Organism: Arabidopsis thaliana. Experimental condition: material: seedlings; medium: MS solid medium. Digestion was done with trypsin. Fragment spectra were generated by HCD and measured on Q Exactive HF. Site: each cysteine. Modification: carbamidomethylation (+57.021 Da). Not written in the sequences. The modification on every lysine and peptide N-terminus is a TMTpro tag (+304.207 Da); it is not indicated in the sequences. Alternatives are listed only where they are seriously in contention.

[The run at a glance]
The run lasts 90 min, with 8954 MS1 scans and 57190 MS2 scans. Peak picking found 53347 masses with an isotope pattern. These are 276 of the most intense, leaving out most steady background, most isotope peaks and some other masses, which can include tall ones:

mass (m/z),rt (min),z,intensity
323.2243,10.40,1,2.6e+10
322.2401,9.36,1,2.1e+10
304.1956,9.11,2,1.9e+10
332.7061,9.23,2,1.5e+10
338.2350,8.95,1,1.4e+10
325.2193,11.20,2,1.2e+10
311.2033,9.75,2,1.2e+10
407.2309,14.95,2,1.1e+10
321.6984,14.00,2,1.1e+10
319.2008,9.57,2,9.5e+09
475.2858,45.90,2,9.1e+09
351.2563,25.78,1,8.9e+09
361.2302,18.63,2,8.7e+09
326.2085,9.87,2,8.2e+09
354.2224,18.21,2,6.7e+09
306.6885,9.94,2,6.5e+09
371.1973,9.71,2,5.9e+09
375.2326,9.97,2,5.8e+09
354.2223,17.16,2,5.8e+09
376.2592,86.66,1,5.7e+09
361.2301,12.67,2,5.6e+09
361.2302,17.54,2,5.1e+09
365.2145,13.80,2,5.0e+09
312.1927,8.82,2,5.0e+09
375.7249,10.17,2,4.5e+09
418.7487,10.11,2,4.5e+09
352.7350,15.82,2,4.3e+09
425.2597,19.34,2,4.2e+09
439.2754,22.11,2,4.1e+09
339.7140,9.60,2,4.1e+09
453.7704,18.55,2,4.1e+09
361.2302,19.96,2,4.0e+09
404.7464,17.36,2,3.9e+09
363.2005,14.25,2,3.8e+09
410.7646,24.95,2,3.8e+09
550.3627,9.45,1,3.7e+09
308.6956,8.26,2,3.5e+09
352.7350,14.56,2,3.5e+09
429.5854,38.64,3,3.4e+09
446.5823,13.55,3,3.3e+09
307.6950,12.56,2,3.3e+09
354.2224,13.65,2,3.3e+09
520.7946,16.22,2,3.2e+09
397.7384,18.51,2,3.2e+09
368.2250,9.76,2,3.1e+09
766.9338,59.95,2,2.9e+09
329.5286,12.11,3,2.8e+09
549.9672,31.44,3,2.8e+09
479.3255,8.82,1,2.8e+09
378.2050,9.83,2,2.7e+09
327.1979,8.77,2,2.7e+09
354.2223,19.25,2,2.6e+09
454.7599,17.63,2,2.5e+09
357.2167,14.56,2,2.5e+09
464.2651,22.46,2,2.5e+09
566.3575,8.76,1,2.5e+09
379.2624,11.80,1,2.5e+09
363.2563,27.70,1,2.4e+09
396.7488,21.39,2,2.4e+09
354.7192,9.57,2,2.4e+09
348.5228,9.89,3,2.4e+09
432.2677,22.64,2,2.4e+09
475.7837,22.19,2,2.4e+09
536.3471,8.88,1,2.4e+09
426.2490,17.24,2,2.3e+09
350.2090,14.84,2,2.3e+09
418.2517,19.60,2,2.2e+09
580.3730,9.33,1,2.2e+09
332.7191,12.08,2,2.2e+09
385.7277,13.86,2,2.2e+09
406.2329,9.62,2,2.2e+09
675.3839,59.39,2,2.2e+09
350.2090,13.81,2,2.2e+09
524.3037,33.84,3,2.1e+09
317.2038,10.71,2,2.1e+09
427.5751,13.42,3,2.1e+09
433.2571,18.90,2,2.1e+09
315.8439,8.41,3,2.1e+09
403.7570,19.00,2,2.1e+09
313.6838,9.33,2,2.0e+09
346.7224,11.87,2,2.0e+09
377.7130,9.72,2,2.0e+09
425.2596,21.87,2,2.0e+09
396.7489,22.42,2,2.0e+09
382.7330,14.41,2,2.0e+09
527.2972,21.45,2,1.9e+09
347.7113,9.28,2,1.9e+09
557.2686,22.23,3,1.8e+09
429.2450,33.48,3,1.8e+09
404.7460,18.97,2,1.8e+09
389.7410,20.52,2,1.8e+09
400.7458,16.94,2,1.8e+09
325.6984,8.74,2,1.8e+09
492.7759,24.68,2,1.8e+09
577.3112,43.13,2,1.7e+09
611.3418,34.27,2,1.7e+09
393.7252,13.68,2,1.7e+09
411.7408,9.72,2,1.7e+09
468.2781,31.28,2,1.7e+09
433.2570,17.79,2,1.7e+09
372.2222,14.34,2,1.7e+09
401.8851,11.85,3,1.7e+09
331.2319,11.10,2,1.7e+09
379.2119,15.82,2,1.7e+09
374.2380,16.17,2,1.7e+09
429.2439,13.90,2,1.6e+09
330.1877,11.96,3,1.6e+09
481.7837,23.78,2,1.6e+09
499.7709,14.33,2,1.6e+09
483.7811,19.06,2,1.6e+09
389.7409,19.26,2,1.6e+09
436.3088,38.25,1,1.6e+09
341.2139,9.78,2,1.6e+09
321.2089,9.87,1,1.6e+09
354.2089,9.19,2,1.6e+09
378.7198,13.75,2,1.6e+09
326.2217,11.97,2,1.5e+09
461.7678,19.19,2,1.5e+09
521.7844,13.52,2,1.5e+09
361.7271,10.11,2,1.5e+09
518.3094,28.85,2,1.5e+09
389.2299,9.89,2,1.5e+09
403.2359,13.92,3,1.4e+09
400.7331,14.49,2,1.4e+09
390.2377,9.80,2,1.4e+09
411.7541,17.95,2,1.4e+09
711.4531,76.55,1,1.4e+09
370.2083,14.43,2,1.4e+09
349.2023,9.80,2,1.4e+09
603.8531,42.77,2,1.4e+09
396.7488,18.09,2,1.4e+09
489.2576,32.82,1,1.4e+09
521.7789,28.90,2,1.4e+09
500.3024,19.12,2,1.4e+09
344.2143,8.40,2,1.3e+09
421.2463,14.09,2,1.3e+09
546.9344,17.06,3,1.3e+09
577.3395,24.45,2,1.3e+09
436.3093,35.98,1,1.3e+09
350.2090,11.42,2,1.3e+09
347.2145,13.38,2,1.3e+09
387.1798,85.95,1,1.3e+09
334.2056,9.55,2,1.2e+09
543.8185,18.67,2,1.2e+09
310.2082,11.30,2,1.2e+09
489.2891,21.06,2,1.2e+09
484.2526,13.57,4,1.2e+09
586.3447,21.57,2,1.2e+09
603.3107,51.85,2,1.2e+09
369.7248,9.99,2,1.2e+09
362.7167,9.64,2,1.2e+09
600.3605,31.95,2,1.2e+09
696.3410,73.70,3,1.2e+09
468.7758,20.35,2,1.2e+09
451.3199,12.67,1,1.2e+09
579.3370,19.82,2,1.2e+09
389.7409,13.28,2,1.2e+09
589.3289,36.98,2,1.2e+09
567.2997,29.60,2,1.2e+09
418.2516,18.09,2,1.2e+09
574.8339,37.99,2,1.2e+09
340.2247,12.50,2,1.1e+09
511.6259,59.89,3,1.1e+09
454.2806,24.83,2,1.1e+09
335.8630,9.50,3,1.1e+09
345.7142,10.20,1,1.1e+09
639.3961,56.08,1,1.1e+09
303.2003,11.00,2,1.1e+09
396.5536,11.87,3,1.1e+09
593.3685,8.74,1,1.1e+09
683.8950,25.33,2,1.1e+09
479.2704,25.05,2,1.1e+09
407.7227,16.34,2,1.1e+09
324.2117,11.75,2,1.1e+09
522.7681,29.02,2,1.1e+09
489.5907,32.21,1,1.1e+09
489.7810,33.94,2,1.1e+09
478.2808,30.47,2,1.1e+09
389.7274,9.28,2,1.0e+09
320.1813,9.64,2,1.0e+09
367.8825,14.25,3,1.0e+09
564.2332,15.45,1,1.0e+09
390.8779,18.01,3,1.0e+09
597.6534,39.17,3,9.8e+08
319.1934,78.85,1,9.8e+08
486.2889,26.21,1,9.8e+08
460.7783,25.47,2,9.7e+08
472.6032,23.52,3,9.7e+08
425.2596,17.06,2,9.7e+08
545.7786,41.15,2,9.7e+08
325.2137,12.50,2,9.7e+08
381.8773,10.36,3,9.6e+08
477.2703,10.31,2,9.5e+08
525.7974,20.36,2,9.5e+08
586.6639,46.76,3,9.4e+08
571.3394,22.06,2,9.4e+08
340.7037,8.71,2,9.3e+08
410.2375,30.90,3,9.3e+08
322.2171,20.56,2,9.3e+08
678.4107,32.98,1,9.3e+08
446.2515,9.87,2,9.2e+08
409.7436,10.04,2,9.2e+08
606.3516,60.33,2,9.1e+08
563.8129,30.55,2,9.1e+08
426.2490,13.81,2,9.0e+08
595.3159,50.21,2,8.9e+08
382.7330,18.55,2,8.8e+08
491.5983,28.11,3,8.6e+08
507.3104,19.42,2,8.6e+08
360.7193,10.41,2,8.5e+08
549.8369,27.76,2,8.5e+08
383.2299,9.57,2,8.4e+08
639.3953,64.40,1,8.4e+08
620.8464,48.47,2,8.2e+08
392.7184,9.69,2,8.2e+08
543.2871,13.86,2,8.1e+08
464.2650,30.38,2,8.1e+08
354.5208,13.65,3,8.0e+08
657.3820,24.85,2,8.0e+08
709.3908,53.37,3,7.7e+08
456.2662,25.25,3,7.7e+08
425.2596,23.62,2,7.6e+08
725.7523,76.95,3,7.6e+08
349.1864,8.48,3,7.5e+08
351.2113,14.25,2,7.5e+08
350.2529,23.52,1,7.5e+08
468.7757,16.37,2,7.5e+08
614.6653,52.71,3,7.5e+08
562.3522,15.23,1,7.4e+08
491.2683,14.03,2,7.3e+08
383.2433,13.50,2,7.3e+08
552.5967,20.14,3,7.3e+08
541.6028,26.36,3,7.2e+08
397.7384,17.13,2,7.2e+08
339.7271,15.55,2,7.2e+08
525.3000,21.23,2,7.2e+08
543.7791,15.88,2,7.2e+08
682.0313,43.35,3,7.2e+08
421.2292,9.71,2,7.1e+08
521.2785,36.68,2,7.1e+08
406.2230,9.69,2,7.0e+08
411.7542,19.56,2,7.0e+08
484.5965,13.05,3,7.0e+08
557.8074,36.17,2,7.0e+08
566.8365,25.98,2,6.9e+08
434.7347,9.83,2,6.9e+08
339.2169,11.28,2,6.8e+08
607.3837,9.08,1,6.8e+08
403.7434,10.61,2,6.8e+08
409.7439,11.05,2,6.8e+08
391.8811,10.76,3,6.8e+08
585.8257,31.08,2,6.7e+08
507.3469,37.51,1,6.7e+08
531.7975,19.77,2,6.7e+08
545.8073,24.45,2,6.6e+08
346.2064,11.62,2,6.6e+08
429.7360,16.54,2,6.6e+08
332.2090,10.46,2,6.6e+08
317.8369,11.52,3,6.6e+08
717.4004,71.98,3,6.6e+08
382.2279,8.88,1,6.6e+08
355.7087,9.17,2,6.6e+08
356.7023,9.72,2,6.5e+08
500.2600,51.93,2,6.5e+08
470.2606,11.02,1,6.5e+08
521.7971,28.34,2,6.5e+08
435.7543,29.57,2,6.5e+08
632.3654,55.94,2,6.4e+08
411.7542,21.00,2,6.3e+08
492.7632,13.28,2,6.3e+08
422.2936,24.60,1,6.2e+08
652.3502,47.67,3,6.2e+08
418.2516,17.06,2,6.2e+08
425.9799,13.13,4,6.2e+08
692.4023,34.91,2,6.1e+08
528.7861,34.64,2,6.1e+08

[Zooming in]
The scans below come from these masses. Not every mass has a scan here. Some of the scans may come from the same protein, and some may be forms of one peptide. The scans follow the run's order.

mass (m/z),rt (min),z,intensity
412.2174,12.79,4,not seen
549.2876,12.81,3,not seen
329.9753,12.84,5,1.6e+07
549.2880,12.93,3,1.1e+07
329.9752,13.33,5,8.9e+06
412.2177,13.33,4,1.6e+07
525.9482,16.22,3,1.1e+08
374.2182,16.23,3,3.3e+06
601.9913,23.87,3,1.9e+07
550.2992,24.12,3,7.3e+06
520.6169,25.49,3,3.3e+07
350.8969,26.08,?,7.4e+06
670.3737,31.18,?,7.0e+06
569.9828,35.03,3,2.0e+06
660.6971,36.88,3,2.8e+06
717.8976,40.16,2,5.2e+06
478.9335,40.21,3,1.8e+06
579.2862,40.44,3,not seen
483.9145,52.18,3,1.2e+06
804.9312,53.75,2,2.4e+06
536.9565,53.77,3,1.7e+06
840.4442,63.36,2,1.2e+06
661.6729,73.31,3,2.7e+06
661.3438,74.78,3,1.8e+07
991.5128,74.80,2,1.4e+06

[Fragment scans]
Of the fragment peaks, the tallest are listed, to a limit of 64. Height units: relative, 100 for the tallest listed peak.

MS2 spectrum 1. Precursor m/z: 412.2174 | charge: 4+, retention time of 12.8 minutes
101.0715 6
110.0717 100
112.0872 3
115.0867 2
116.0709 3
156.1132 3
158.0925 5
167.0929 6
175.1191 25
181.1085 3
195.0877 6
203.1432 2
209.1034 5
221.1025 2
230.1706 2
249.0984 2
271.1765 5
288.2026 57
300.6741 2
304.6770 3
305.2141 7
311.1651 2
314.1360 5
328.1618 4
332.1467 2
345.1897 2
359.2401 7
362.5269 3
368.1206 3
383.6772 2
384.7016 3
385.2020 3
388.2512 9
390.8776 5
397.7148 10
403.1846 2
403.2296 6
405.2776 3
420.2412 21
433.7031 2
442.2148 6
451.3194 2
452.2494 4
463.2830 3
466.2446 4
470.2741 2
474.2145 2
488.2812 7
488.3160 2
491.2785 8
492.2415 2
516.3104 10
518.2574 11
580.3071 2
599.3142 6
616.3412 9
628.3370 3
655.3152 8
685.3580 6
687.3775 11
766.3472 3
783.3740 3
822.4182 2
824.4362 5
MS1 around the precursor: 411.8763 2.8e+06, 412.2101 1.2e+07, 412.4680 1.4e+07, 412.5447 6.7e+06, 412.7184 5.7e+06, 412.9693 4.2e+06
Ranked matches:
1) DAHGHHAQEALR | 0.99
Protein: Large ribosomal subunit protein uL16z (RPL10A, Q93VT9) (or a close relative)
Peak annotations: 110.0717 [immonium H]; 288.2026 [y2]; 175.1191 [y1]; 420.2412 [b1]; 687.3775 [y6]; 616.3412 [y5]; 491.2785 [b2]; 488.2812 [y4]; 359.2401 [y3]; 305.2141 [intact tag]; 195.0877 [internal HG]; 167.0929 [internal HG-CO]; 101.0715 [immonium Q]; 599.3142 [y5-NH3]; 685.3580 [b4]; 209.1034 [internal AH]; 824.4362 [y7]; 158.0925 [y1-NH3]; 271.1765 [y2-NH3]; 181.1085 [internal AH-CO]; 628.3370 [b3]; 112.0872 [immonium R-NH3]; 463.2830 [a2]; 332.1467 [internal HGH]; 822.4182 [b5]; 403.1846 [internal AHGH]; 470.2741 [y4-H2O]
Further peaks fit a co-eluting peptide: M[Oxidation]QHDDIR (3+), giving 403.2296 [y3]; 518.2574 [y4]; 580.3071 [b2]; 655.3152 [y5]; 783.3740 [y6]

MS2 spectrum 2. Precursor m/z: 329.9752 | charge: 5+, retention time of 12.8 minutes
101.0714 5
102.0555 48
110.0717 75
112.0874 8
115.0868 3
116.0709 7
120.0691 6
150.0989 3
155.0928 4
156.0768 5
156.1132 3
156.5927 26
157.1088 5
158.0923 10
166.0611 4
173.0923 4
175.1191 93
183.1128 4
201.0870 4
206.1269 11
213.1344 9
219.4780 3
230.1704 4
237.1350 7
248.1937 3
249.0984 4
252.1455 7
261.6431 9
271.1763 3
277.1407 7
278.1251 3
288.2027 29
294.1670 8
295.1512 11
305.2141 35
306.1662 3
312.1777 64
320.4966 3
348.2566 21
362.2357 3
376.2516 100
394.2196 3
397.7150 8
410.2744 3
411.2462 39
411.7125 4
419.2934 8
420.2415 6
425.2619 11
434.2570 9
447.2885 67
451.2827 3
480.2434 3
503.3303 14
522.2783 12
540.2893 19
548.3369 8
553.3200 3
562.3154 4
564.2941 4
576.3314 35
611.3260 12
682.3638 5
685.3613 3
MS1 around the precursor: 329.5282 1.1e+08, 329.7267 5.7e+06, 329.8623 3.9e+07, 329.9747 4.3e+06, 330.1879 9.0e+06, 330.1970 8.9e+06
Same neutral mass as scan 1, at another charge and at about the same time. The peaks in common include scan 1's b1, b4, y1 and y2.
Ranked matches:
1) DAHGHHAQEALR | 0.98
Protein: Large ribosomal subunit protein uL16z (RPL10A, Q93VT9) (or a close relative)
Peak annotations: 175.1191 [y1]; 110.0717 [immonium H]; 102.0555 [immonium E]; 305.2141 [intact tag]; 288.2027 [y2]; 158.0923 [y1-NH3]; 112.0874 [immonium R-NH3]; 420.2415 [b1]; 157.1088 [y1-H2O]; 101.0714 [immonium Q]; 411.7125 [b5++]; 271.1763 [y2-NH3]; 480.2434 [b6++]; 685.3613 [b4]; 320.4966 [b6+++]

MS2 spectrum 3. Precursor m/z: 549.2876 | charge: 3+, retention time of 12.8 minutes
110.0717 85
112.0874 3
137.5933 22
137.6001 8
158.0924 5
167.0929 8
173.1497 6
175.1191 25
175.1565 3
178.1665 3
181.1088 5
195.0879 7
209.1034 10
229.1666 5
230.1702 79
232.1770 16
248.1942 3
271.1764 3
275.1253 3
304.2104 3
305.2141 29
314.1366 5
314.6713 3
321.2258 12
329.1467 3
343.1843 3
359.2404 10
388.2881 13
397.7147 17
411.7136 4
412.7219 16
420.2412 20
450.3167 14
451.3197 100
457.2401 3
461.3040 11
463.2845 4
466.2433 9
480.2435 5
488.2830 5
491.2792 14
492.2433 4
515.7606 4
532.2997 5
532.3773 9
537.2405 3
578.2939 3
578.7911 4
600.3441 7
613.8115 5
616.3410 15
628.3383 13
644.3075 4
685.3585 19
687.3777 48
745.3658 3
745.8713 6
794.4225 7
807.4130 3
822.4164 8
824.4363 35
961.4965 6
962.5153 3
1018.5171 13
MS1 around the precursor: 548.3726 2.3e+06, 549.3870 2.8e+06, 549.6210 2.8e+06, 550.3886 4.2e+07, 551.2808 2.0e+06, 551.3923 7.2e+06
Same neutral mass as scan 1, in a different charge state and at about the same time. Recurring here: that scan's b4, b5, y1, y3, y4, y5, y6 and y7.
Ranked matches:
1) DAHGHHAQEALR | 0.99
Protein: Large ribosomal subunit protein uL16z (RPL10A, Q93VT9) (or a close relative)
Peak annotations: 110.0717 [immonium H]; 687.3777 [y6]; 824.4363 [y7]; 305.2141 [intact tag]; 175.1191 [y1]; 420.2412 [b1]; 685.3585 [b4]; 412.7219 [y7++]; 616.3410 [y5]; 491.2792 [b2]; 628.3383 [b3]; 1018.5171 [y9]; 209.1034 [internal AH]; 359.2404 [y3]; 167.0929 [internal HG-CO]; 822.4164 [b5]; 794.4225 [a5]; 195.0879 [internal HG]; 600.3441 [a3]; 961.4965 [y8]; 158.0924 [y1-NH3]; 181.1088 [internal AH-CO]; 488.2830 [y4]; 480.2435 [b6++]; 613.8115 [y11++]; 411.7136 [b5++]; 515.7606 [b7++]; 578.7911 [y10++ isotope]; 463.2845 [a2]; 644.3075 [b9++]; 329.1467 [internal AQE]; 343.1843 [b4++]; 578.2939 [y10++]; 271.1764 [y2-NH3]; 314.6713 [b3++]; 112.0874 [immonium R-NH3]; 275.1253 [internal HH]; 807.4130 [y7-NH3]

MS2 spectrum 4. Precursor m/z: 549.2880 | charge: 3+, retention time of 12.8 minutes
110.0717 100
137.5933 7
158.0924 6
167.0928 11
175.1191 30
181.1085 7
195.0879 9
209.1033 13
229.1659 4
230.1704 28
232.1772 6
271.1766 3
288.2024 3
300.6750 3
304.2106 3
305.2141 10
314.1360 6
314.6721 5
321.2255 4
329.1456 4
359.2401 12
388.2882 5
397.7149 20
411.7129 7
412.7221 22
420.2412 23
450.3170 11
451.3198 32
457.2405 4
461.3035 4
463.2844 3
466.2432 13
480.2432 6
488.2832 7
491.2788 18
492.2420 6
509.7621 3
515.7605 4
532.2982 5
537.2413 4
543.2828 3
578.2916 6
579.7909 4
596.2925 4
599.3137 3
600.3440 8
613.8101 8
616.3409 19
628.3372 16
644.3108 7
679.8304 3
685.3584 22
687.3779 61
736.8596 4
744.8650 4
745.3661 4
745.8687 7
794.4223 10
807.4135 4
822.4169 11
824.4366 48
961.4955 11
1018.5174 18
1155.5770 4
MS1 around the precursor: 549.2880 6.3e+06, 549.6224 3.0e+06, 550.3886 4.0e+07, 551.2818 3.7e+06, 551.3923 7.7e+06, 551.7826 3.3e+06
The same precursor as scan 3 and at about the same time. The peaks in common include that scan's y5, y6, y7, y7++, y8, y9, y10++ and y11++.
Ranked matches:
1) DAHGHHAQEALR | 0.99
Protein: Large ribosomal subunit protein uL16z (RPL10A, Q93VT9) (or a close relative)
Peak annotations: 110.0717 [immonium H]; 687.3779 [y6]; 824.4366 [y7]; 175.1191 [y1]; 420.2412 [b1]; 412.7221 [y7++]; 685.3584 [b4]; 616.3409 [y5]; 1018.5174 [y9]; 491.2788 [b2]; 628.3372 [b3]; 209.1033 [internal AH]; 359.2401 [y3]; 167.0928 [internal HG-CO]; 961.4955 [y8]; 822.4169 [b5]; 794.4223 [a5]; 305.2141 [intact tag]; 195.0879 [internal HG]; 613.8101 [y11++]; 600.3440 [a3]; 644.3108 [b9++]; 488.2832 [y4]; 181.1085 [internal AH-CO]; 411.7129 [b5++]; 480.2432 [b6++]; 578.2916 [y10++]; 158.0924 [y1-NH3]; 314.6721 [b3++]; 515.7605 [b7++]; 807.4135 [y7-NH3]; 329.1456 [internal AQE]; 579.7909 [b8++]; 1155.5770 [y10]; 679.8304 [b10++]; 509.7621 [y9++]; 271.1766 [y2-NH3]; 463.2844 [a2]; 599.3137 [y5-NH3]; 288.2024 [y2]; 543.2828 [precursor-H2O+++]

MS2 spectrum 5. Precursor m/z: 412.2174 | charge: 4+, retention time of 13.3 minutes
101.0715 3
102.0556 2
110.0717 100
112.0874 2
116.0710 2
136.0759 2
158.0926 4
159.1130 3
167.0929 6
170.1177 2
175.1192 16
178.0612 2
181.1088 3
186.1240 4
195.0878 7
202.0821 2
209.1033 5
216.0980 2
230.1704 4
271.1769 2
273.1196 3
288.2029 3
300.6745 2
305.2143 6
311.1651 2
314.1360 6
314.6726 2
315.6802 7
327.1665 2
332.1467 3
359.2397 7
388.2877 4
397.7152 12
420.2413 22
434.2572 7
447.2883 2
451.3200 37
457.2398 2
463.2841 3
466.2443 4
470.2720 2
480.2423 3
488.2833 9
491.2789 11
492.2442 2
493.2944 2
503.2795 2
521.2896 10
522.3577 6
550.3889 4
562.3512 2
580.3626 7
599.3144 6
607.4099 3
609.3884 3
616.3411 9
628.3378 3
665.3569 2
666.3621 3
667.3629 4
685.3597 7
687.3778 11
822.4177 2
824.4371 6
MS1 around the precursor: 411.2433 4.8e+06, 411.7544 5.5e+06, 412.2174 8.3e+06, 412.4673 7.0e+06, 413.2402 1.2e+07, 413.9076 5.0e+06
The same precursor as scan 1. Recurring here: scan 1's b5, y1, y2, y3, y4, y5, y6 and y7.
Ranked matches:
1) DAHGHHAQEALR | 0.99
Protein: Large ribosomal subunit protein uL16z (RPL10A, Q93VT9) (or a close relative)
Peak annotations: 110.0717 [immonium H]; 420.2413 [b1]; 175.1192 [y1]; 687.3778 [y6]; 491.2789 [b2]; 616.3411 [y5]; 488.2833 [y4]; 359.2397 [y3]; 685.3597 [b4]; 195.0878 [internal HG]; 305.2143 [intact tag]; 599.3144 [y5-NH3]; 167.0929 [internal HG-CO]; 824.4371 [y7]; 209.1033 [internal AH]; 158.0926 [y1-NH3]; 628.3378 [b3]; 101.0715 [immonium Q]; 463.2841 [a2]; 181.1088 [internal AH-CO]; 332.1467 [internal HGH]; 480.2423 [b6++]; 288.2029 [y2]; 271.1769 [y2-NH3]; 112.0874 [immonium R-NH3]; 822.4177 [b5]; 102.0556 [immonium E]; 470.2720 [y4-H2O]; 314.6726 [b3++]

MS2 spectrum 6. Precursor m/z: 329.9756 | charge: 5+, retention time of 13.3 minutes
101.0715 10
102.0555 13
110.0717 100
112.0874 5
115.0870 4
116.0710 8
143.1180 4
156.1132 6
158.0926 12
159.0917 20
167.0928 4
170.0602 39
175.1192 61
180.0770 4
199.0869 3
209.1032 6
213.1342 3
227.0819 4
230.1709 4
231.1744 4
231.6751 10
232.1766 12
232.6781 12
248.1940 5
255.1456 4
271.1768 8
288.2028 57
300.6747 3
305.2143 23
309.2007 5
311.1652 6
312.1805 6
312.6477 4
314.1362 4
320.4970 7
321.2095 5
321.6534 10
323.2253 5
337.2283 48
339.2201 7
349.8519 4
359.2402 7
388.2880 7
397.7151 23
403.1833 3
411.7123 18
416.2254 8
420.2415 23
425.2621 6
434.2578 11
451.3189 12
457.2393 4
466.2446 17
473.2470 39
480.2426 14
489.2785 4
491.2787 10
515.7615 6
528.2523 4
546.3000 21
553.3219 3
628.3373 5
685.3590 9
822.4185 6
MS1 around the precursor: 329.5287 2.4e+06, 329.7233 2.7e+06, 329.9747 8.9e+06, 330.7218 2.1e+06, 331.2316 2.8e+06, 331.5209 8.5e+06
Same neutral mass as scan 4, at another charge. The peaks in common include scan 4's b4, b5, b5++, b6++, b7++, y1, y2 and y3.
Ranked matches:
1) DAHGHHAQEALR | 0.99
Protein: Large ribosomal subunit protein uL16z (RPL10A, Q93VT9) (or a close relative)
Peak annotations: 110.0717 [immonium H]; 175.1192 [y1]; 288.2028 [y2]; 305.2143 [intact tag]; 420.2415 [b1]; 411.7123 [b5++]; 480.2426 [b6++]; 102.0555 [immonium E]; 158.0926 [y1-NH3]; 101.0715 [immonium Q]; 491.2787 [b2]; 685.3590 [b4]; 271.1768 [y2-NH3]; 320.4970 [b6+++]; 359.2402 [y3]; 515.7615 [b7++]; 822.4185 [b5]; 209.1032 [internal AH]; 112.0874 [immonium R-NH3]; 628.3373 [b3]; 403.1833 [internal AHGH]

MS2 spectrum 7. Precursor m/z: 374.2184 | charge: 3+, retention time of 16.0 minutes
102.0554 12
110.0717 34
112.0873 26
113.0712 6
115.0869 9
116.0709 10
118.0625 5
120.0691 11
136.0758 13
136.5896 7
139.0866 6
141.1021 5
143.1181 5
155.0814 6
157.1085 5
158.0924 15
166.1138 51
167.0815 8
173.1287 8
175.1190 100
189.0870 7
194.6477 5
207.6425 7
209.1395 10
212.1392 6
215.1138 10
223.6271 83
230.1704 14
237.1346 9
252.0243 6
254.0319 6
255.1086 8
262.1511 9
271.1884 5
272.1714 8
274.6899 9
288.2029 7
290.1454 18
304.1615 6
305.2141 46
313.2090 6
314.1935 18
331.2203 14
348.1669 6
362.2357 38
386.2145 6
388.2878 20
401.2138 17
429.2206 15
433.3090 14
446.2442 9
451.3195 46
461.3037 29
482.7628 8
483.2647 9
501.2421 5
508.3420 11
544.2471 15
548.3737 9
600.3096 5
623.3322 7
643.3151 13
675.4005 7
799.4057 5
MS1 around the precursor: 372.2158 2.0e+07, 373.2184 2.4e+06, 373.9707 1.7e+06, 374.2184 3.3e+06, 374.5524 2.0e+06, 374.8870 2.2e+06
Ranked matches:
1) GVVDDRR | 0.98
Protein: Obscurin-like protein (At1g73970, F4HTS4)
Peak annotations: 175.1190 [y1]; 223.6271 [y3++]; 166.1138 [y2++]; 305.2141 [intact tag]; 362.2357 [b1]; 461.3037 [b2]; 112.0873 [immonium R-NH3]; 314.1935 [y2-NH3]; 429.2206 [y3-NH3]; 158.0924 [y1-NH3]; 544.2471 [y4-NH3]; 331.2203 [y2]; 433.3090 [a2]; 643.3151 [y5-NH3]; 215.1138 [y3-NH3++]; 446.2442 [y3]; 675.4005 [b4]; 313.2090 [y2-H2O]; 157.1085 [y1-H2O]

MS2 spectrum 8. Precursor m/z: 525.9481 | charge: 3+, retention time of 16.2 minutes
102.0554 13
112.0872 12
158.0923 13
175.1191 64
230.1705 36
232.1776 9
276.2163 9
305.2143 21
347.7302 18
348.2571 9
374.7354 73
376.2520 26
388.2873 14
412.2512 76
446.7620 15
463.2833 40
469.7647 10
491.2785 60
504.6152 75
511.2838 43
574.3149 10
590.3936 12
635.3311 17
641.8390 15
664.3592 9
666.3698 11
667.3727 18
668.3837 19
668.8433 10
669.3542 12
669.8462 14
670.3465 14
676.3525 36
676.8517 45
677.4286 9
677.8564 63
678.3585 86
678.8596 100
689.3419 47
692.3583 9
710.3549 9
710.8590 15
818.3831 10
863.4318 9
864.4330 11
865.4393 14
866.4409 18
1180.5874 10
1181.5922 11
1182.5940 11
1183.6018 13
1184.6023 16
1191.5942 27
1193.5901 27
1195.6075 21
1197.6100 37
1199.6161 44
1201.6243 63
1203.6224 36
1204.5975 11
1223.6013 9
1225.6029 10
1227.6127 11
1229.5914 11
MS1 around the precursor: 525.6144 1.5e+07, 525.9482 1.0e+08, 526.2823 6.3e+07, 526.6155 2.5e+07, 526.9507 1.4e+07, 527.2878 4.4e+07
Ranked matches:
1) ADM[Oxidation]DESKR | 0.99
Protein: Ras-related protein RABE1d (RABE1D, Q9LZD4) (or a close relative)
Peak annotations: 412.2512 [y4++]; 504.6152 [precursor-CH4SO+++]; 175.1191 [y1]; 491.2785 [b2]; 689.3419 [b4-CH4SO]; 463.2833 [a2]; 376.2520 [b1]; 305.2143 [intact tag]; 347.7302 [y3++]; 102.0554 [immonium E]; 158.0923 [y1-NH3]; 112.0872 [immonium R-NH3]; 590.3936 [y2-NH3]; 469.7647 [y5++]; 574.3149 [b3-CH4SO]; 818.3831 [b5-CH4SO]; 348.2571 [a1]; 677.4286 [y3-NH3]; 692.3583 [b7-H2O++]

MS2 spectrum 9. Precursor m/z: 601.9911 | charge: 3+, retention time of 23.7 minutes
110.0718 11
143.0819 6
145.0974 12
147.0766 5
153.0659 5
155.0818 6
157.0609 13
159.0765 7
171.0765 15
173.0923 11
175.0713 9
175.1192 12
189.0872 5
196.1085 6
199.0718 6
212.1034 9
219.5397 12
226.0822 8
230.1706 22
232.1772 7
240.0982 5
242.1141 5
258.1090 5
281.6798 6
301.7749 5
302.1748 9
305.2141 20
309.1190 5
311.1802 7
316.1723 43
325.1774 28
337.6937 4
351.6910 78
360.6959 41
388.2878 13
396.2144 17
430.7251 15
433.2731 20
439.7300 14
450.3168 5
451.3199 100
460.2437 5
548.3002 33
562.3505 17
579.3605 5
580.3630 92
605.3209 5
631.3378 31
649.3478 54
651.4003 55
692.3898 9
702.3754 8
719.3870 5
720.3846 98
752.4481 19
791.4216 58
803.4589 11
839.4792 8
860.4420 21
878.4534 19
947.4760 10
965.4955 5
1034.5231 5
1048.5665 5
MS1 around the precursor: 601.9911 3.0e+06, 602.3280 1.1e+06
Ranked matches:
1) QDTAASSSTAEK | 0.99
Protein: Ras-related protein RABE1d (RABE1D, Q9LZD4)
Peak annotations: 451.3199 [y1]; 720.3846 [b4]; 580.3630 [y2]; 791.4216 [b5]; 651.4003 [y3]; 649.3478 [b3]; 548.3002 [b2]; 631.3378 [b3-H2O]; 860.4420 [b6-H2O]; 305.2141 [intact tag]; 433.2731 [b1]; 878.4534 [b6]; 752.4481 [y4]; 562.3505 [y2-H2O]; 171.0765 [internal ST-H2O]; 157.0609 [internal SS-H2O]; 145.0974 [internal TA-CO]; 173.0923 [internal TA]; 947.4760 [b7-H2O]; 692.3898 [a4]; 175.0713 [internal SS]; 839.4792 [y5]; 702.3754 [b4-H2O]; 159.0765 [internal AS]; 143.0819 [internal AA]; 281.6798 [y2-H2O++]; 155.0818 [internal TA-H2O]; 147.0766 [internal SS-CO]; 189.0872 [internal ST]

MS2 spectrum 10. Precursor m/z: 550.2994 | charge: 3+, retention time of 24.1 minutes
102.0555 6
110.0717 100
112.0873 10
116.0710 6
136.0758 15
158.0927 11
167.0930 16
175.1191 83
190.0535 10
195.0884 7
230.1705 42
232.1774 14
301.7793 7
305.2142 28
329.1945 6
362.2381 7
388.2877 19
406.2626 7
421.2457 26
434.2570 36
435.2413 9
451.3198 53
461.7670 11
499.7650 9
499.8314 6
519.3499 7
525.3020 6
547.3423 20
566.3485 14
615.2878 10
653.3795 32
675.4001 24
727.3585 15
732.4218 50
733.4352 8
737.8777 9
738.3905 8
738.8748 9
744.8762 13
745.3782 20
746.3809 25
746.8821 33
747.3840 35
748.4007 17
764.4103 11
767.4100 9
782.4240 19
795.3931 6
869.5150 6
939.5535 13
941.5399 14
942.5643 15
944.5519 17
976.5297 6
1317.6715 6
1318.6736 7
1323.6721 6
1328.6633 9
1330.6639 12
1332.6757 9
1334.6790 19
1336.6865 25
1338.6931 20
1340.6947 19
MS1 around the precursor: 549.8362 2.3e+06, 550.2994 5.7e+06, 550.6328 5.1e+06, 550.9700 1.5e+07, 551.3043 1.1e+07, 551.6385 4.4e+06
Ranked matches:
1) GYSDEKADR | 0.90
Protein: YTH domain-containing protein ECT1 (ECT1, Q3MK94)
Peak annotations: 175.1191 [y1]; 305.2142 [intact tag]; 727.3585 [b4]; 136.0758 [immonium Y]; 158.0927 [y1-NH3]; 461.7670 [y5++]; 112.0873 [immonium R-NH3]; 737.8777 [b8++]; 362.2381 [b1]; 525.3020 [b2]; 102.0555 [immonium E]
Further peaks fit a co-eluting peptide: EIQGHESDK (3+), giving 451.3198 [y1]; 547.3423 [b2]; 566.3485 [y2]; 653.3795 [y3]; 675.4001 [b3]; 732.4218 [b4]; 782.4240 [y4]

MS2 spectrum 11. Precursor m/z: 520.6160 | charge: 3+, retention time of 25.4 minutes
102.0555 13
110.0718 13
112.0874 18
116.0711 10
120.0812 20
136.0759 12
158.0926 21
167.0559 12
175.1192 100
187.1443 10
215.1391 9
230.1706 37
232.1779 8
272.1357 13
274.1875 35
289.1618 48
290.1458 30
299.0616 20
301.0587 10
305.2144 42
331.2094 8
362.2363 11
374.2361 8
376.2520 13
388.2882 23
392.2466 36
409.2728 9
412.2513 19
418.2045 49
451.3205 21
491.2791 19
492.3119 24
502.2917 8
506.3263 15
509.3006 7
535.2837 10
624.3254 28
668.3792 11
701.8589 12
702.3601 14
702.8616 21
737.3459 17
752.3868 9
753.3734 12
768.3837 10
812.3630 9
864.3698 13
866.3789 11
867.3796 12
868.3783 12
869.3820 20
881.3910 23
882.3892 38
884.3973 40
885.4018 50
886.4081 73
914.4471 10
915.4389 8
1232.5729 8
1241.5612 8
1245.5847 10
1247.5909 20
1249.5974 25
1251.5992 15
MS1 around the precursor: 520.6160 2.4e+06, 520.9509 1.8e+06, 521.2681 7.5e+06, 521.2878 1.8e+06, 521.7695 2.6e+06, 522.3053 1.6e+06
Relative to scan 8, the neutral mass is about 16.00 Da lighter. Shared peaks include that scan's b1, b2, y1 and y4++.
Ranked matches:
1) ADMDESKR | 0.98
Protein: Ras-related protein RABE1d (RABE1D, Q9LZD4) (or a close relative)
Peak annotations: 175.1192 [y1]; 305.2144 [intact tag]; 158.0926 [y1-NH3]; 491.2791 [b2]; 412.2513 [y4++]; 112.0874 [immonium R-NH3]; 737.3459 [b4]; 102.0555 [immonium E]; 376.2520 [b1]; 535.2837 [y6++]

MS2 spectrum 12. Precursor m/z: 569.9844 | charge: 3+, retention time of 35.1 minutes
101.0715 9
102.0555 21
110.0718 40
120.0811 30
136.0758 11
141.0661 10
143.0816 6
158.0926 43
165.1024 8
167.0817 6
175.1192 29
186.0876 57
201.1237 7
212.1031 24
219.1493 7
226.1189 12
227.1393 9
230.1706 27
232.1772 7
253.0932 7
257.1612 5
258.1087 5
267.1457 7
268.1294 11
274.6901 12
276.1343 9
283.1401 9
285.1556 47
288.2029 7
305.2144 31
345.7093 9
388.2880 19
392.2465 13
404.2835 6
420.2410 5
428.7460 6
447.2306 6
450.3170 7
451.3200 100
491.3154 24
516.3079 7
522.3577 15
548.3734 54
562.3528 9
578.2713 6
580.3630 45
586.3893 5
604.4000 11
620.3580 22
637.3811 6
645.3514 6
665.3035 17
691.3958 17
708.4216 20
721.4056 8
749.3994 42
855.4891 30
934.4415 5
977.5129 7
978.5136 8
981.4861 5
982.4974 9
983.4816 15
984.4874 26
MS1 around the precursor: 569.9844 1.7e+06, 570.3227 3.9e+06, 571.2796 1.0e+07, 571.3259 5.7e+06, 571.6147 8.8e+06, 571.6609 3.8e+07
Ranked matches:
1) SVEEPNAEPK | 0.98
Protein: Sister chromatid cohesion protein PDS5 homolog E (PDS5E, Q9S9P0)
Peak annotations: 451.3200 [y1]; 548.3734 [y2]; 749.3994 [b4]; 305.2144 [intact tag]; 491.3154 [b2]; 620.3580 [b3]; 102.0555 [immonium E]; 392.2465 [b1]; 274.6901 [y2++]; 283.1401 [internal PNA]; 721.4056 [a4]

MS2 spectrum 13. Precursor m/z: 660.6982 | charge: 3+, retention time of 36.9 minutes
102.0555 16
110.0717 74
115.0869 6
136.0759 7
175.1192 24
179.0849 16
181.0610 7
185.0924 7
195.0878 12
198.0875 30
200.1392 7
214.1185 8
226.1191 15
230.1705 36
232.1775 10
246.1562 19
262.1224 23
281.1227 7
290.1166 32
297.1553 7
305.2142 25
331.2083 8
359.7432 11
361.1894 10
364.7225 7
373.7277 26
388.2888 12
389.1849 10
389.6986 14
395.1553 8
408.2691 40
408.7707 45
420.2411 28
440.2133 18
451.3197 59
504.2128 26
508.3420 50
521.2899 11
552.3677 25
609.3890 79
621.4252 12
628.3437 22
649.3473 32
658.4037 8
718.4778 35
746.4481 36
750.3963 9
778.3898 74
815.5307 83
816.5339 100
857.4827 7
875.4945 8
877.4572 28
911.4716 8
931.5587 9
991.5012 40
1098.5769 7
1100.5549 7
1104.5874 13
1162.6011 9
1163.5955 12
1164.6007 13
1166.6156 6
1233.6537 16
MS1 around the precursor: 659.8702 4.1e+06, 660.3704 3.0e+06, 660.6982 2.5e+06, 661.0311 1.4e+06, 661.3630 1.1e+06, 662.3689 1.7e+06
Ranked matches:
1) DTQEVNLEHGTK at M+1 | 0.99
Protein: YTH domain-containing protein ECT1 (ECT1, Q3MK94)
Peak annotations: 609.3890 [y3]; 110.0717 [immonium H]; 778.3898 [b4]; 451.3197 [y1]; 991.5012 [b6]; 746.4481 [y4]; 649.3473 [b3]; 420.2411 [b1]; 877.4572 [b5]; 373.7277 [y4++]; 305.2142 [intact tag]; 552.3677 [y2]; 102.0555 [immonium E]; 1104.5874 [b7]; 521.2899 [b2]; 750.3963 [a4]; 875.4945 [y5]; 364.7225 [y4-H2O++]; 857.4827 [y5-H2O]

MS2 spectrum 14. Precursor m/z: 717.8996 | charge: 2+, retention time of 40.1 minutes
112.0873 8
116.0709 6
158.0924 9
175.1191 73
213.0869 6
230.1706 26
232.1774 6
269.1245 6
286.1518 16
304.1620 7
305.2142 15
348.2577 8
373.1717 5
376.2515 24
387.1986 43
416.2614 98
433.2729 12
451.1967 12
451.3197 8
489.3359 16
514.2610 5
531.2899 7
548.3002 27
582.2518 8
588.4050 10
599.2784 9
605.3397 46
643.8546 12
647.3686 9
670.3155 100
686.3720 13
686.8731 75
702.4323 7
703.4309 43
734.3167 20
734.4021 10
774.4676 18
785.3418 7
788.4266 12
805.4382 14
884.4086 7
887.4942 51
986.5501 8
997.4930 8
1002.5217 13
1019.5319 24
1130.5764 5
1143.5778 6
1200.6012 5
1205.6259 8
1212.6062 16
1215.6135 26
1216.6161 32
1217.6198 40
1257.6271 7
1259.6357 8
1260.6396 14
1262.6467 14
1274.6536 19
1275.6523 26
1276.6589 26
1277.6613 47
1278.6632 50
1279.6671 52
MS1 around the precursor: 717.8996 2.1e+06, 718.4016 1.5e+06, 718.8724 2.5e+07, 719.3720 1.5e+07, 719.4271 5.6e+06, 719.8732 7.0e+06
Ranked matches:
1) QDVSAVDLQR | 0.99
Protein: YTH domain-containing protein ECT1 (ECT1, Q3MK94)
Peak annotations: 416.2614 [y3]; 175.1191 [y1]; 887.4942 [y8]; 548.3002 [b2]; 1019.5319 [b7]; 286.1518 [y2-NH3]; 305.2142 [intact tag]; 805.4382 [b5]; 1002.5217 [y9]; 433.2729 [b1]; 788.4266 [y7]; 734.4021 [b4]; 647.3686 [b3]; 158.0924 [y1-NH3]; 112.0873 [immonium R-NH3]; 531.2899 [y4]; 514.2610 [y4-NH3]; 373.1717 [internal DVSA]
Further peaks fit a co-eluting peptide: ALVDAPDM[Oxidation]ER (2+), giving 304.1620 [y2]; 451.1967 [y3]; 489.3359 [b2]; 588.4050 [b3]; 703.4309 [b4]; 734.3167 [y6]; 774.4676 [b5]; 986.5501 [b7]

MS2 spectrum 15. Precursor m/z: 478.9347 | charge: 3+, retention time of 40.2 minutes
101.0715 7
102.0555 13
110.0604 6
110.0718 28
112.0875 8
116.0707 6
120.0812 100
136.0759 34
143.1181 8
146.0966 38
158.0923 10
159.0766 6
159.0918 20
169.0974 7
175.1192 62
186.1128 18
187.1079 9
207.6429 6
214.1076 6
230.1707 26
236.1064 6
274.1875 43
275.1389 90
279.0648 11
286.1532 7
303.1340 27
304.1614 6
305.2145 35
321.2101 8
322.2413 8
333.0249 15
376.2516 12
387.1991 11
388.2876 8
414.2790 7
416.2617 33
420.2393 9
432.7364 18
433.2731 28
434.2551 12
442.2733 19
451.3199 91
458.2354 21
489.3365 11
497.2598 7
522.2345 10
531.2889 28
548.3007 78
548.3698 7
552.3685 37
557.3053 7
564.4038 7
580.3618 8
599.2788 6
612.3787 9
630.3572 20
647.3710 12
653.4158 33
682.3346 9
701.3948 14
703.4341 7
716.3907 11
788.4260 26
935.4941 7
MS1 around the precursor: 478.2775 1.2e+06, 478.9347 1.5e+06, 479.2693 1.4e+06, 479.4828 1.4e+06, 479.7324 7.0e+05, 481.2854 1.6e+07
Same neutral mass as scan 14, in a different charge state and at about the same time. The peaks in common include scan 14's b1, b2, b3, y1, y3, y4 and y7.
Ranked matches:
1) QDVSAVDLQR | 0.99
Protein: YTH domain-containing protein ECT1 (ECT1, Q3MK94)
Peak annotations: 548.3007 [b2]; 175.1192 [y1]; 305.2145 [intact tag]; 416.2617 [y3]; 531.2889 [y4]; 433.2731 [b1]; 788.4260 [y7]; 630.3572 [y5]; 701.3948 [y6]; 647.3710 [b3]; 716.3907 [b4-H2O]; 158.0923 [y1-NH3]; 112.0875 [immonium R-NH3]; 286.1532 [y2-NH3]; 101.0715 [immonium Q]

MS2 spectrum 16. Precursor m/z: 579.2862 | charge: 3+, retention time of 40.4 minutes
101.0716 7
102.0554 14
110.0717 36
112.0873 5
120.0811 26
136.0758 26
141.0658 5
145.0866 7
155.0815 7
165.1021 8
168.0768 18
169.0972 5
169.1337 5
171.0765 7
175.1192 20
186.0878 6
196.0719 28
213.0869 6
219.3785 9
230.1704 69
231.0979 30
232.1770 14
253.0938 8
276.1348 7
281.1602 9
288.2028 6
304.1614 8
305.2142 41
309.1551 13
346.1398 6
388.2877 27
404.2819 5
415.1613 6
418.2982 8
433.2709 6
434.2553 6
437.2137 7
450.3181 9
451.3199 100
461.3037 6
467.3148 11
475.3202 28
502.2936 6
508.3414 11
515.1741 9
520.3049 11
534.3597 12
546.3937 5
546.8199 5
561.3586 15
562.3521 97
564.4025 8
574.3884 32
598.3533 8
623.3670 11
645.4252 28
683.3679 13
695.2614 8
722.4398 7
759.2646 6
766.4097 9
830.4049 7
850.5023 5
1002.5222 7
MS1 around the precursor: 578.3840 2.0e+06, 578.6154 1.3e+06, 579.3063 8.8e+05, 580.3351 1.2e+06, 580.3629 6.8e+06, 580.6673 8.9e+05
Ranked matches:
1) LGVAATSAPM[Oxidation]HDDE at M+2 | 0.55
Protein: Abscisic acid receptor PYL2 (PYL2, O80992), if the peptide is right
Peak annotations: 305.2142 [intact tag]; 110.0717 [immonium H]; 574.3884 [b3]; 645.4252 [b4]; 475.3202 [b2]; 102.0554 [immonium E]; 515.1741 [y4]; 695.2614 [y6-CH4SO]; 418.2982 [b1]; 759.2646 [y6]; 546.3937 [a3]

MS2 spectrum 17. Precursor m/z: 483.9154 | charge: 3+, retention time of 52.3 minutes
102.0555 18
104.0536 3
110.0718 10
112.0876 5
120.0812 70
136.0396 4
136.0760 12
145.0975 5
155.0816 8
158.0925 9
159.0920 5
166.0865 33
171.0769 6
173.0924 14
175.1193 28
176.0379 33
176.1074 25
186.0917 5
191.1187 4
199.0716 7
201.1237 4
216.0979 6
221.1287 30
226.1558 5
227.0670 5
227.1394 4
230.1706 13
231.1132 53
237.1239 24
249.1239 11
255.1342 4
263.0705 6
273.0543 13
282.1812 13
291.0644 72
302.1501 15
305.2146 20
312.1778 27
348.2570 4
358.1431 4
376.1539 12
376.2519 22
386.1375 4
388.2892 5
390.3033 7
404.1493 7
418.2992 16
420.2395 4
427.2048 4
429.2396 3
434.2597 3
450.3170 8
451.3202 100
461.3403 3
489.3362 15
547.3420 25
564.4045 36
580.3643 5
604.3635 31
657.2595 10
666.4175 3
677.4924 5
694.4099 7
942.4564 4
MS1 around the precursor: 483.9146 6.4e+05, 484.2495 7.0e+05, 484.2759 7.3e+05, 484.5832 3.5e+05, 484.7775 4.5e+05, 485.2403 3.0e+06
Ranked matches:
1) LEFVDDDHR | 0.85
Protein: Abscisic acid receptor PYL2 (PYL2, O80992)
Peak annotations: 120.0812 [immonium F]; 175.1193 [y1]; 312.1778 [y2]; 547.3420 [b2]; 305.2146 [intact tag]; 102.0555 [immonium E]; 418.2992 [b1]; 110.0718 [immonium H]; 657.2595 [y5]; 158.0925 [y1-NH3]; 390.3033 [a1]; 694.4099 [b3]; 112.0876 [immonium R-NH3]; 427.2048 [y3]; 666.4175 [a3]

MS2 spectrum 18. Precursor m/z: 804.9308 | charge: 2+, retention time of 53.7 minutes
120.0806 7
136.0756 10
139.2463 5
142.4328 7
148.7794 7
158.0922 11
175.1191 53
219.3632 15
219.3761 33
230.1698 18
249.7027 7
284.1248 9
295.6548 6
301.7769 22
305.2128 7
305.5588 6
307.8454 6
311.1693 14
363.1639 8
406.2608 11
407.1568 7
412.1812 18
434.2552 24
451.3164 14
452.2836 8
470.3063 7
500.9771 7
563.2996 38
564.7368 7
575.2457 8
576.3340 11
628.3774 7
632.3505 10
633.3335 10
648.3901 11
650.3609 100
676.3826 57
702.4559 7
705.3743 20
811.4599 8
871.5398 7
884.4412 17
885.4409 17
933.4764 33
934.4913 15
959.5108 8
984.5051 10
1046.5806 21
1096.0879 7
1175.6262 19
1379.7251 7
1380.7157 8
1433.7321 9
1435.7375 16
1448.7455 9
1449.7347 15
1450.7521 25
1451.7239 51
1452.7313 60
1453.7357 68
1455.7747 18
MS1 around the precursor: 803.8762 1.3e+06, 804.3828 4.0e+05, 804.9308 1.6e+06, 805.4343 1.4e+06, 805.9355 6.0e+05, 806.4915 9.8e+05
Ranked matches:
1) EEIPADQYALR | 0.98
Protein: GST N-terminal domain-containing protein (Q8LAP7)
Peak annotations: 650.3609 [y5]; 676.3826 [b3]; 175.1191 [y1]; 563.2996 [b2]; 933.4764 [y8]; 434.2552 [b1]; 1046.5806 [y9]; 412.1812 [internal PADQ]; 406.2608 [a1]; 158.0922 [y1-NH3]; 648.3901 [a3]; 633.3335 [y5-NH3]; 136.0756 [immonium Y]; 284.1248 [internal PAD]; 575.2457 [internal PADQY]; 363.1639 [internal QYA]; 959.5108 [b6]; 305.2128 [intact tag]; 407.1568 [internal DQY]

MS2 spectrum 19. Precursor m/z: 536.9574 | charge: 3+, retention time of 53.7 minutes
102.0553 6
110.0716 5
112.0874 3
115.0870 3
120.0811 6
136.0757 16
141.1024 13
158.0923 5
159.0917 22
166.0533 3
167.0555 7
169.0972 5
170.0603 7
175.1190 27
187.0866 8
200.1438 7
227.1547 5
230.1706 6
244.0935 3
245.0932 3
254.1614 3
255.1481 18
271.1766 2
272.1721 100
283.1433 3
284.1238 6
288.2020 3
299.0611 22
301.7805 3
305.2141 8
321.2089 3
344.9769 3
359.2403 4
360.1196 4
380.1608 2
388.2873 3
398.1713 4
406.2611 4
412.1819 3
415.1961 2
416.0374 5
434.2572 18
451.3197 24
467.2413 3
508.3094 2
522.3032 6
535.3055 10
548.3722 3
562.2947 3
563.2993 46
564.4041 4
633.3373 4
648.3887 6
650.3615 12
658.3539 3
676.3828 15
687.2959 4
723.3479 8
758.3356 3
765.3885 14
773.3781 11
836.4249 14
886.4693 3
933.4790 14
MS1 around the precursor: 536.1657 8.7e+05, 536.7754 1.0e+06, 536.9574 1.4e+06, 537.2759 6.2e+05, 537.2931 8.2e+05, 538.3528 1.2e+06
Same neutral mass as scan 18, in a different charge state and at about the same time. Shared peaks include that scan's b1, b2, b3, y1, y5 and y8.
Ranked matches:
1) EEIPADQYALR | 0.99
Protein: GST N-terminal domain-containing protein (Q8LAP7)
Peak annotations: 563.2993 [b2]; 175.1190 [y1]; 434.2572 [b1]; 136.0757 [immonium Y]; 676.3828 [b3]; 836.4249 [y7]; 933.4790 [y8]; 765.3885 [y6]; 650.3615 [y5]; 535.3055 [a2]; 305.2141 [intact tag]; 102.0553 [immonium E]; 522.3032 [y4]; 648.3887 [a3]; 284.1238 [internal PAD]; 158.0923 [y1-NH3]; 633.3373 [y5-NH3]; 359.2403 [y3]; 406.2611 [a1]; 288.2020 [y2]; 467.2413 [y8++]; 112.0874 [immonium R-NH3]; 412.1819 [internal PADQ]; 271.1766 [y2-NH3]

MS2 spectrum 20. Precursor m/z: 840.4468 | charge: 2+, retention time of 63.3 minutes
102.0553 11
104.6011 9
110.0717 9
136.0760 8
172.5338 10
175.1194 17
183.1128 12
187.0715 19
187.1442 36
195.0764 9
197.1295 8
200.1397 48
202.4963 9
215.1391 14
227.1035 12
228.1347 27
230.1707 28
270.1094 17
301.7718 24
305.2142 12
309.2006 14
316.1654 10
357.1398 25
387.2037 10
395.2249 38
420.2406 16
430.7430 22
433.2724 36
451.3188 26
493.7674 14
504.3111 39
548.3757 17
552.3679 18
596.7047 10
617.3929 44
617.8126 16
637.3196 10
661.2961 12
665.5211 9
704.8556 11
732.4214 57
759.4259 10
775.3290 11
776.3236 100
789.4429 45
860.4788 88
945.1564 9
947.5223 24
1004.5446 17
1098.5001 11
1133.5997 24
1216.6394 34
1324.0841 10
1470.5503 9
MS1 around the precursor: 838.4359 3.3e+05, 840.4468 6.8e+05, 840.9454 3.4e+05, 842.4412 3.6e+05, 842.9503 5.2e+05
Ranked matches:
1) QALDGASGETINLS | 0.80
Protein: YTH domain-containing protein ECT1 (ECT1, Q3MK94), if the peptide is right
Peak annotations: 860.4788 [b6]; 732.4214 [b4]; 789.4429 [b5]; 617.3929 [b3]; 504.3111 [b2]; 433.2724 [b1]; 947.5223 [b7]; 1004.5446 [b8]; 305.2142 [intact tag]; 102.0553 [immonium E]

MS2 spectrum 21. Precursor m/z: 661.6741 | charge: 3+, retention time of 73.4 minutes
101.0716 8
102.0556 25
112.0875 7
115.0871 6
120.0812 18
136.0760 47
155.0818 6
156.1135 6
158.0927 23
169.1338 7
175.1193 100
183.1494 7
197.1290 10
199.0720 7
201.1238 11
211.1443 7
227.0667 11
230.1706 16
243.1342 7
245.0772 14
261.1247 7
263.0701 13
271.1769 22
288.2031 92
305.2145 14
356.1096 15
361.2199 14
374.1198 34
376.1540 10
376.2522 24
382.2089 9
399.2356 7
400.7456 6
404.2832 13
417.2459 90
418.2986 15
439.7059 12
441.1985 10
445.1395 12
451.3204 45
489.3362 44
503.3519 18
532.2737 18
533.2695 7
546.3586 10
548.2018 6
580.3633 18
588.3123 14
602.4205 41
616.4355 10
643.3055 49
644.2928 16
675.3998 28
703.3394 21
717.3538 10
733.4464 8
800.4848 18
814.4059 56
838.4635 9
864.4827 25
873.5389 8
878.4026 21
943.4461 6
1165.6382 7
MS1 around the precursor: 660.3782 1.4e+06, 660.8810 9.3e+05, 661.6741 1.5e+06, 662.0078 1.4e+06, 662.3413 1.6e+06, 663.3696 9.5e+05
Ranked matches:
1) LQEYVDDIN[Deamidated]GNIER | 0.55
2) LQEYVDDINGN[Deamidated]IER | 0.40
Positional isomers that this scan does not fully resolve.
Protein: Acetylornithine deacetylase (At4g17830, Q9C5C4)
Peak annotations, assuming the first: 175.1193 [y1]; 417.2459 [y3]; 136.0760 [immonium Y]; 675.3998 [b3]; 102.0556 [immonium E]; 158.0927 [y1-NH3]; 703.3394 [y6]; 418.2986 [b1]; 305.2145 [intact tag]; 588.3123 [y5]; 546.3586 [b2]; 838.4635 [b4]; 101.0716 [immonium Q]; 399.2356 [y3-H2O]; 112.0875 [immonium R-NH3]

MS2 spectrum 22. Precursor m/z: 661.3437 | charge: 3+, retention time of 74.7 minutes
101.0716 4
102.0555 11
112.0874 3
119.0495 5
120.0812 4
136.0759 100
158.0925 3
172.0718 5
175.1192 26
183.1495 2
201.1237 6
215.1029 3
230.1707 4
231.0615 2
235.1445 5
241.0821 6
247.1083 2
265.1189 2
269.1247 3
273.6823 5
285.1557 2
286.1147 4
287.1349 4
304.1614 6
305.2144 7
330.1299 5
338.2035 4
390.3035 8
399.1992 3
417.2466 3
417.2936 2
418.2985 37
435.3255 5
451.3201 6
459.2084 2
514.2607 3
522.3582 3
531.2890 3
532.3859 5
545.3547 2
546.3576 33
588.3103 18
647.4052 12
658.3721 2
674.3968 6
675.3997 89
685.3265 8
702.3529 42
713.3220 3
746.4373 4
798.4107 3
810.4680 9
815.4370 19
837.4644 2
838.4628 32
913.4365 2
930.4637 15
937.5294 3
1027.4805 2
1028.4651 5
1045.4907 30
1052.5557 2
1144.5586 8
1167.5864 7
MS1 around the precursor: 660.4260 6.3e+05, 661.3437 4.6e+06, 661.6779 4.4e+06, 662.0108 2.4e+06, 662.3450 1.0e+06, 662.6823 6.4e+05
Ranked matches:
1) LQEYVDDINGNIER | 0.99
Protein: Acetylornithine deacetylase (At4g17830, Q9C5C4)
Peak annotations: 136.0759 [immonium Y]; 675.3997 [b3]; 702.3529 [y6]; 418.2985 [b1]; 546.3576 [b2]; 838.4628 [b4]; 1045.4907 [y9]; 175.1192 [y1]; 815.4370 [y7]; 588.3103 [y5]; 930.4637 [y8]; 647.4052 [a3]; 102.0555 [immonium E]; 810.4680 [a4]; 685.3265 [y6-NH3]; 1144.5586 [y10]; 390.3035 [a1]; 1167.5864 [b7]; 305.2144 [intact tag]; 304.1614 [y2]; 330.1299 [internal VDD]; 1028.4651 [y9-NH3]; 172.0718 [internal NG]; 286.1147 [internal NGN]; 287.1349 [y2-NH3]; 101.0716 [immonium Q]; 417.2466 [y3]; 531.2890 [y4]; 798.4107 [y7-NH3]; 937.5294 [b5]; 215.1029 [internal VD]; 112.0874 [immonium R-NH3]; 158.0925 [y1-NH3]; 514.2607 [y4-NH3]; 399.1992 [internal INGN]; 913.4365 [y8-NH3]; 285.1557 [internal ING]; 1027.4805 [y9-H2O]; 658.3721 [b3-NH3]; 1052.5557 [b6]; 231.0615 [internal DD]

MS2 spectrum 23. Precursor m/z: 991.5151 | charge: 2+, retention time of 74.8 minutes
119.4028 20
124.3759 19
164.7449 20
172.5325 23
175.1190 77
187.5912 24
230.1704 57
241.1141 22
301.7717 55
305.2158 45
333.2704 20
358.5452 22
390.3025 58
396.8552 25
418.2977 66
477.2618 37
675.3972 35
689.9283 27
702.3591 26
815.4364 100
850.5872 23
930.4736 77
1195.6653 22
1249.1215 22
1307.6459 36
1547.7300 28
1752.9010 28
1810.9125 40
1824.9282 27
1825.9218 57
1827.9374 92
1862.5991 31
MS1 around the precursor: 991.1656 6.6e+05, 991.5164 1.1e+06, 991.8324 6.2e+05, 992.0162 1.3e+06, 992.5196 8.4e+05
Same neutral mass as scan 22, at another charge and at about the same time. The peaks in common include that scan's b1, b3, y1, y6, y7 and y8.
Ranked matches:
1) LQEYVDDINGNIER | 0.90
Protein: Acetylornithine deacetylase (At4g17830, Q9C5C4)
Peak annotations: 815.4364 [y7]; 930.4736 [y8]; 175.1190 [y1]; 418.2977 [b1]; 390.3025 [a1]; 305.2158 [intact tag]; 1307.6459 [y11]; 675.3972 [b3]; 702.3591 [y6]

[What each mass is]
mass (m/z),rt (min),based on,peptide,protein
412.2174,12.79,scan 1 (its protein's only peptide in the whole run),DAHGHHAQEALR,RPL10A (or a close relative) (rests on one peptide)
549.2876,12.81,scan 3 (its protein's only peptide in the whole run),DAHGHHAQEALR,RPL10A (or a close relative) (rests on one peptide)
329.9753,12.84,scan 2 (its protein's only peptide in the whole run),DAHGHHAQEALR,RPL10A (or a close relative) (rests on one peptide)
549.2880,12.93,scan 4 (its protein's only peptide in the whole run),DAHGHHAQEALR,RPL10A (or a close relative) (rests on one peptide)
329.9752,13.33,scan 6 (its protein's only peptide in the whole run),DAHGHHAQEALR,RPL10A (or a close relative) (rests on one peptide)
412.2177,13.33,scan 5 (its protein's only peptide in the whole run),DAHGHHAQEALR,RPL10A (or a close relative) (rests on one peptide)
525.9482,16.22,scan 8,ADM[Oxidation]DESKR,RABE1D (or a close relative)
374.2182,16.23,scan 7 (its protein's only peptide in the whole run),GVVDDRR,Obscurin-like protein (F4HTS4) (rests on one peptide)
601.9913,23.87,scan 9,QDTAASSSTAEK,RABE1D
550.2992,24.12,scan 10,GYSDEKADR,ECT1
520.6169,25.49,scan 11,ADMDESKR,RABE1D (or a close relative)
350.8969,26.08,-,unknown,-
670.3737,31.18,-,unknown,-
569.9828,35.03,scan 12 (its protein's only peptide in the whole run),SVEEPNAEPK,PDS5E (rests on one peptide)
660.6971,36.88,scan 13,DTQEVNLEHGTK at M+1,ECT1
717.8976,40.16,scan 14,QDVSAVDLQR,ECT1
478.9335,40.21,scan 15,QDVSAVDLQR,ECT1
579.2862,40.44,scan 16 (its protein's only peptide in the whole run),LGVAATSAPM[Oxidation]HDDE at M+2 (uncertain),"PYL2, if the peptide is right (rests on one peptide)"
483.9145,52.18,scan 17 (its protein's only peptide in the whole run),LEFVDDDHR,PYL2 (rests on one peptide)
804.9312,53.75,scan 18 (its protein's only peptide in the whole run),EEIPADQYALR,GST N-terminal domain-containing protein (Q8LAP7) (rests on one peptide)
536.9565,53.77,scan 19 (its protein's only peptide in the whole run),EEIPADQYALR,GST N-terminal domain-containing protein (Q8LAP7) (rests on one peptide)
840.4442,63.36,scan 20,QALDGASGETINLS (uncertain),"ECT1, if the peptide is right"
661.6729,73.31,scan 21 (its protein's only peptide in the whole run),LQEYVDDIN[Deamidated]GNIER (site uncertain),At4g17830 (rests on one peptide)
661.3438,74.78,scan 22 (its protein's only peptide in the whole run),LQEYVDDINGNIER,At4g17830 (rests on one peptide)
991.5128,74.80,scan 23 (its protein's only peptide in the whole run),LQEYVDDINGNIER,At4g17830 (rests on one peptide)

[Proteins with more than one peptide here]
- Scans 8, 9 and 11: 2 peptides of Ras-related protein RABE1d (RABE1D, Q9LZD4). These scans cover residues 130-137 and 198-209 of its 216 residues. 1 of the peptides could also come from a close relative.
- Scans 10, 13, 14 and 15: 3 peptides of YTH domain-containing protein ECT1 (ECT1, Q3MK94). These scans cover residues 186-194, 223-232 and 366-377 of its 428 residues. Scan 20 may belong here too.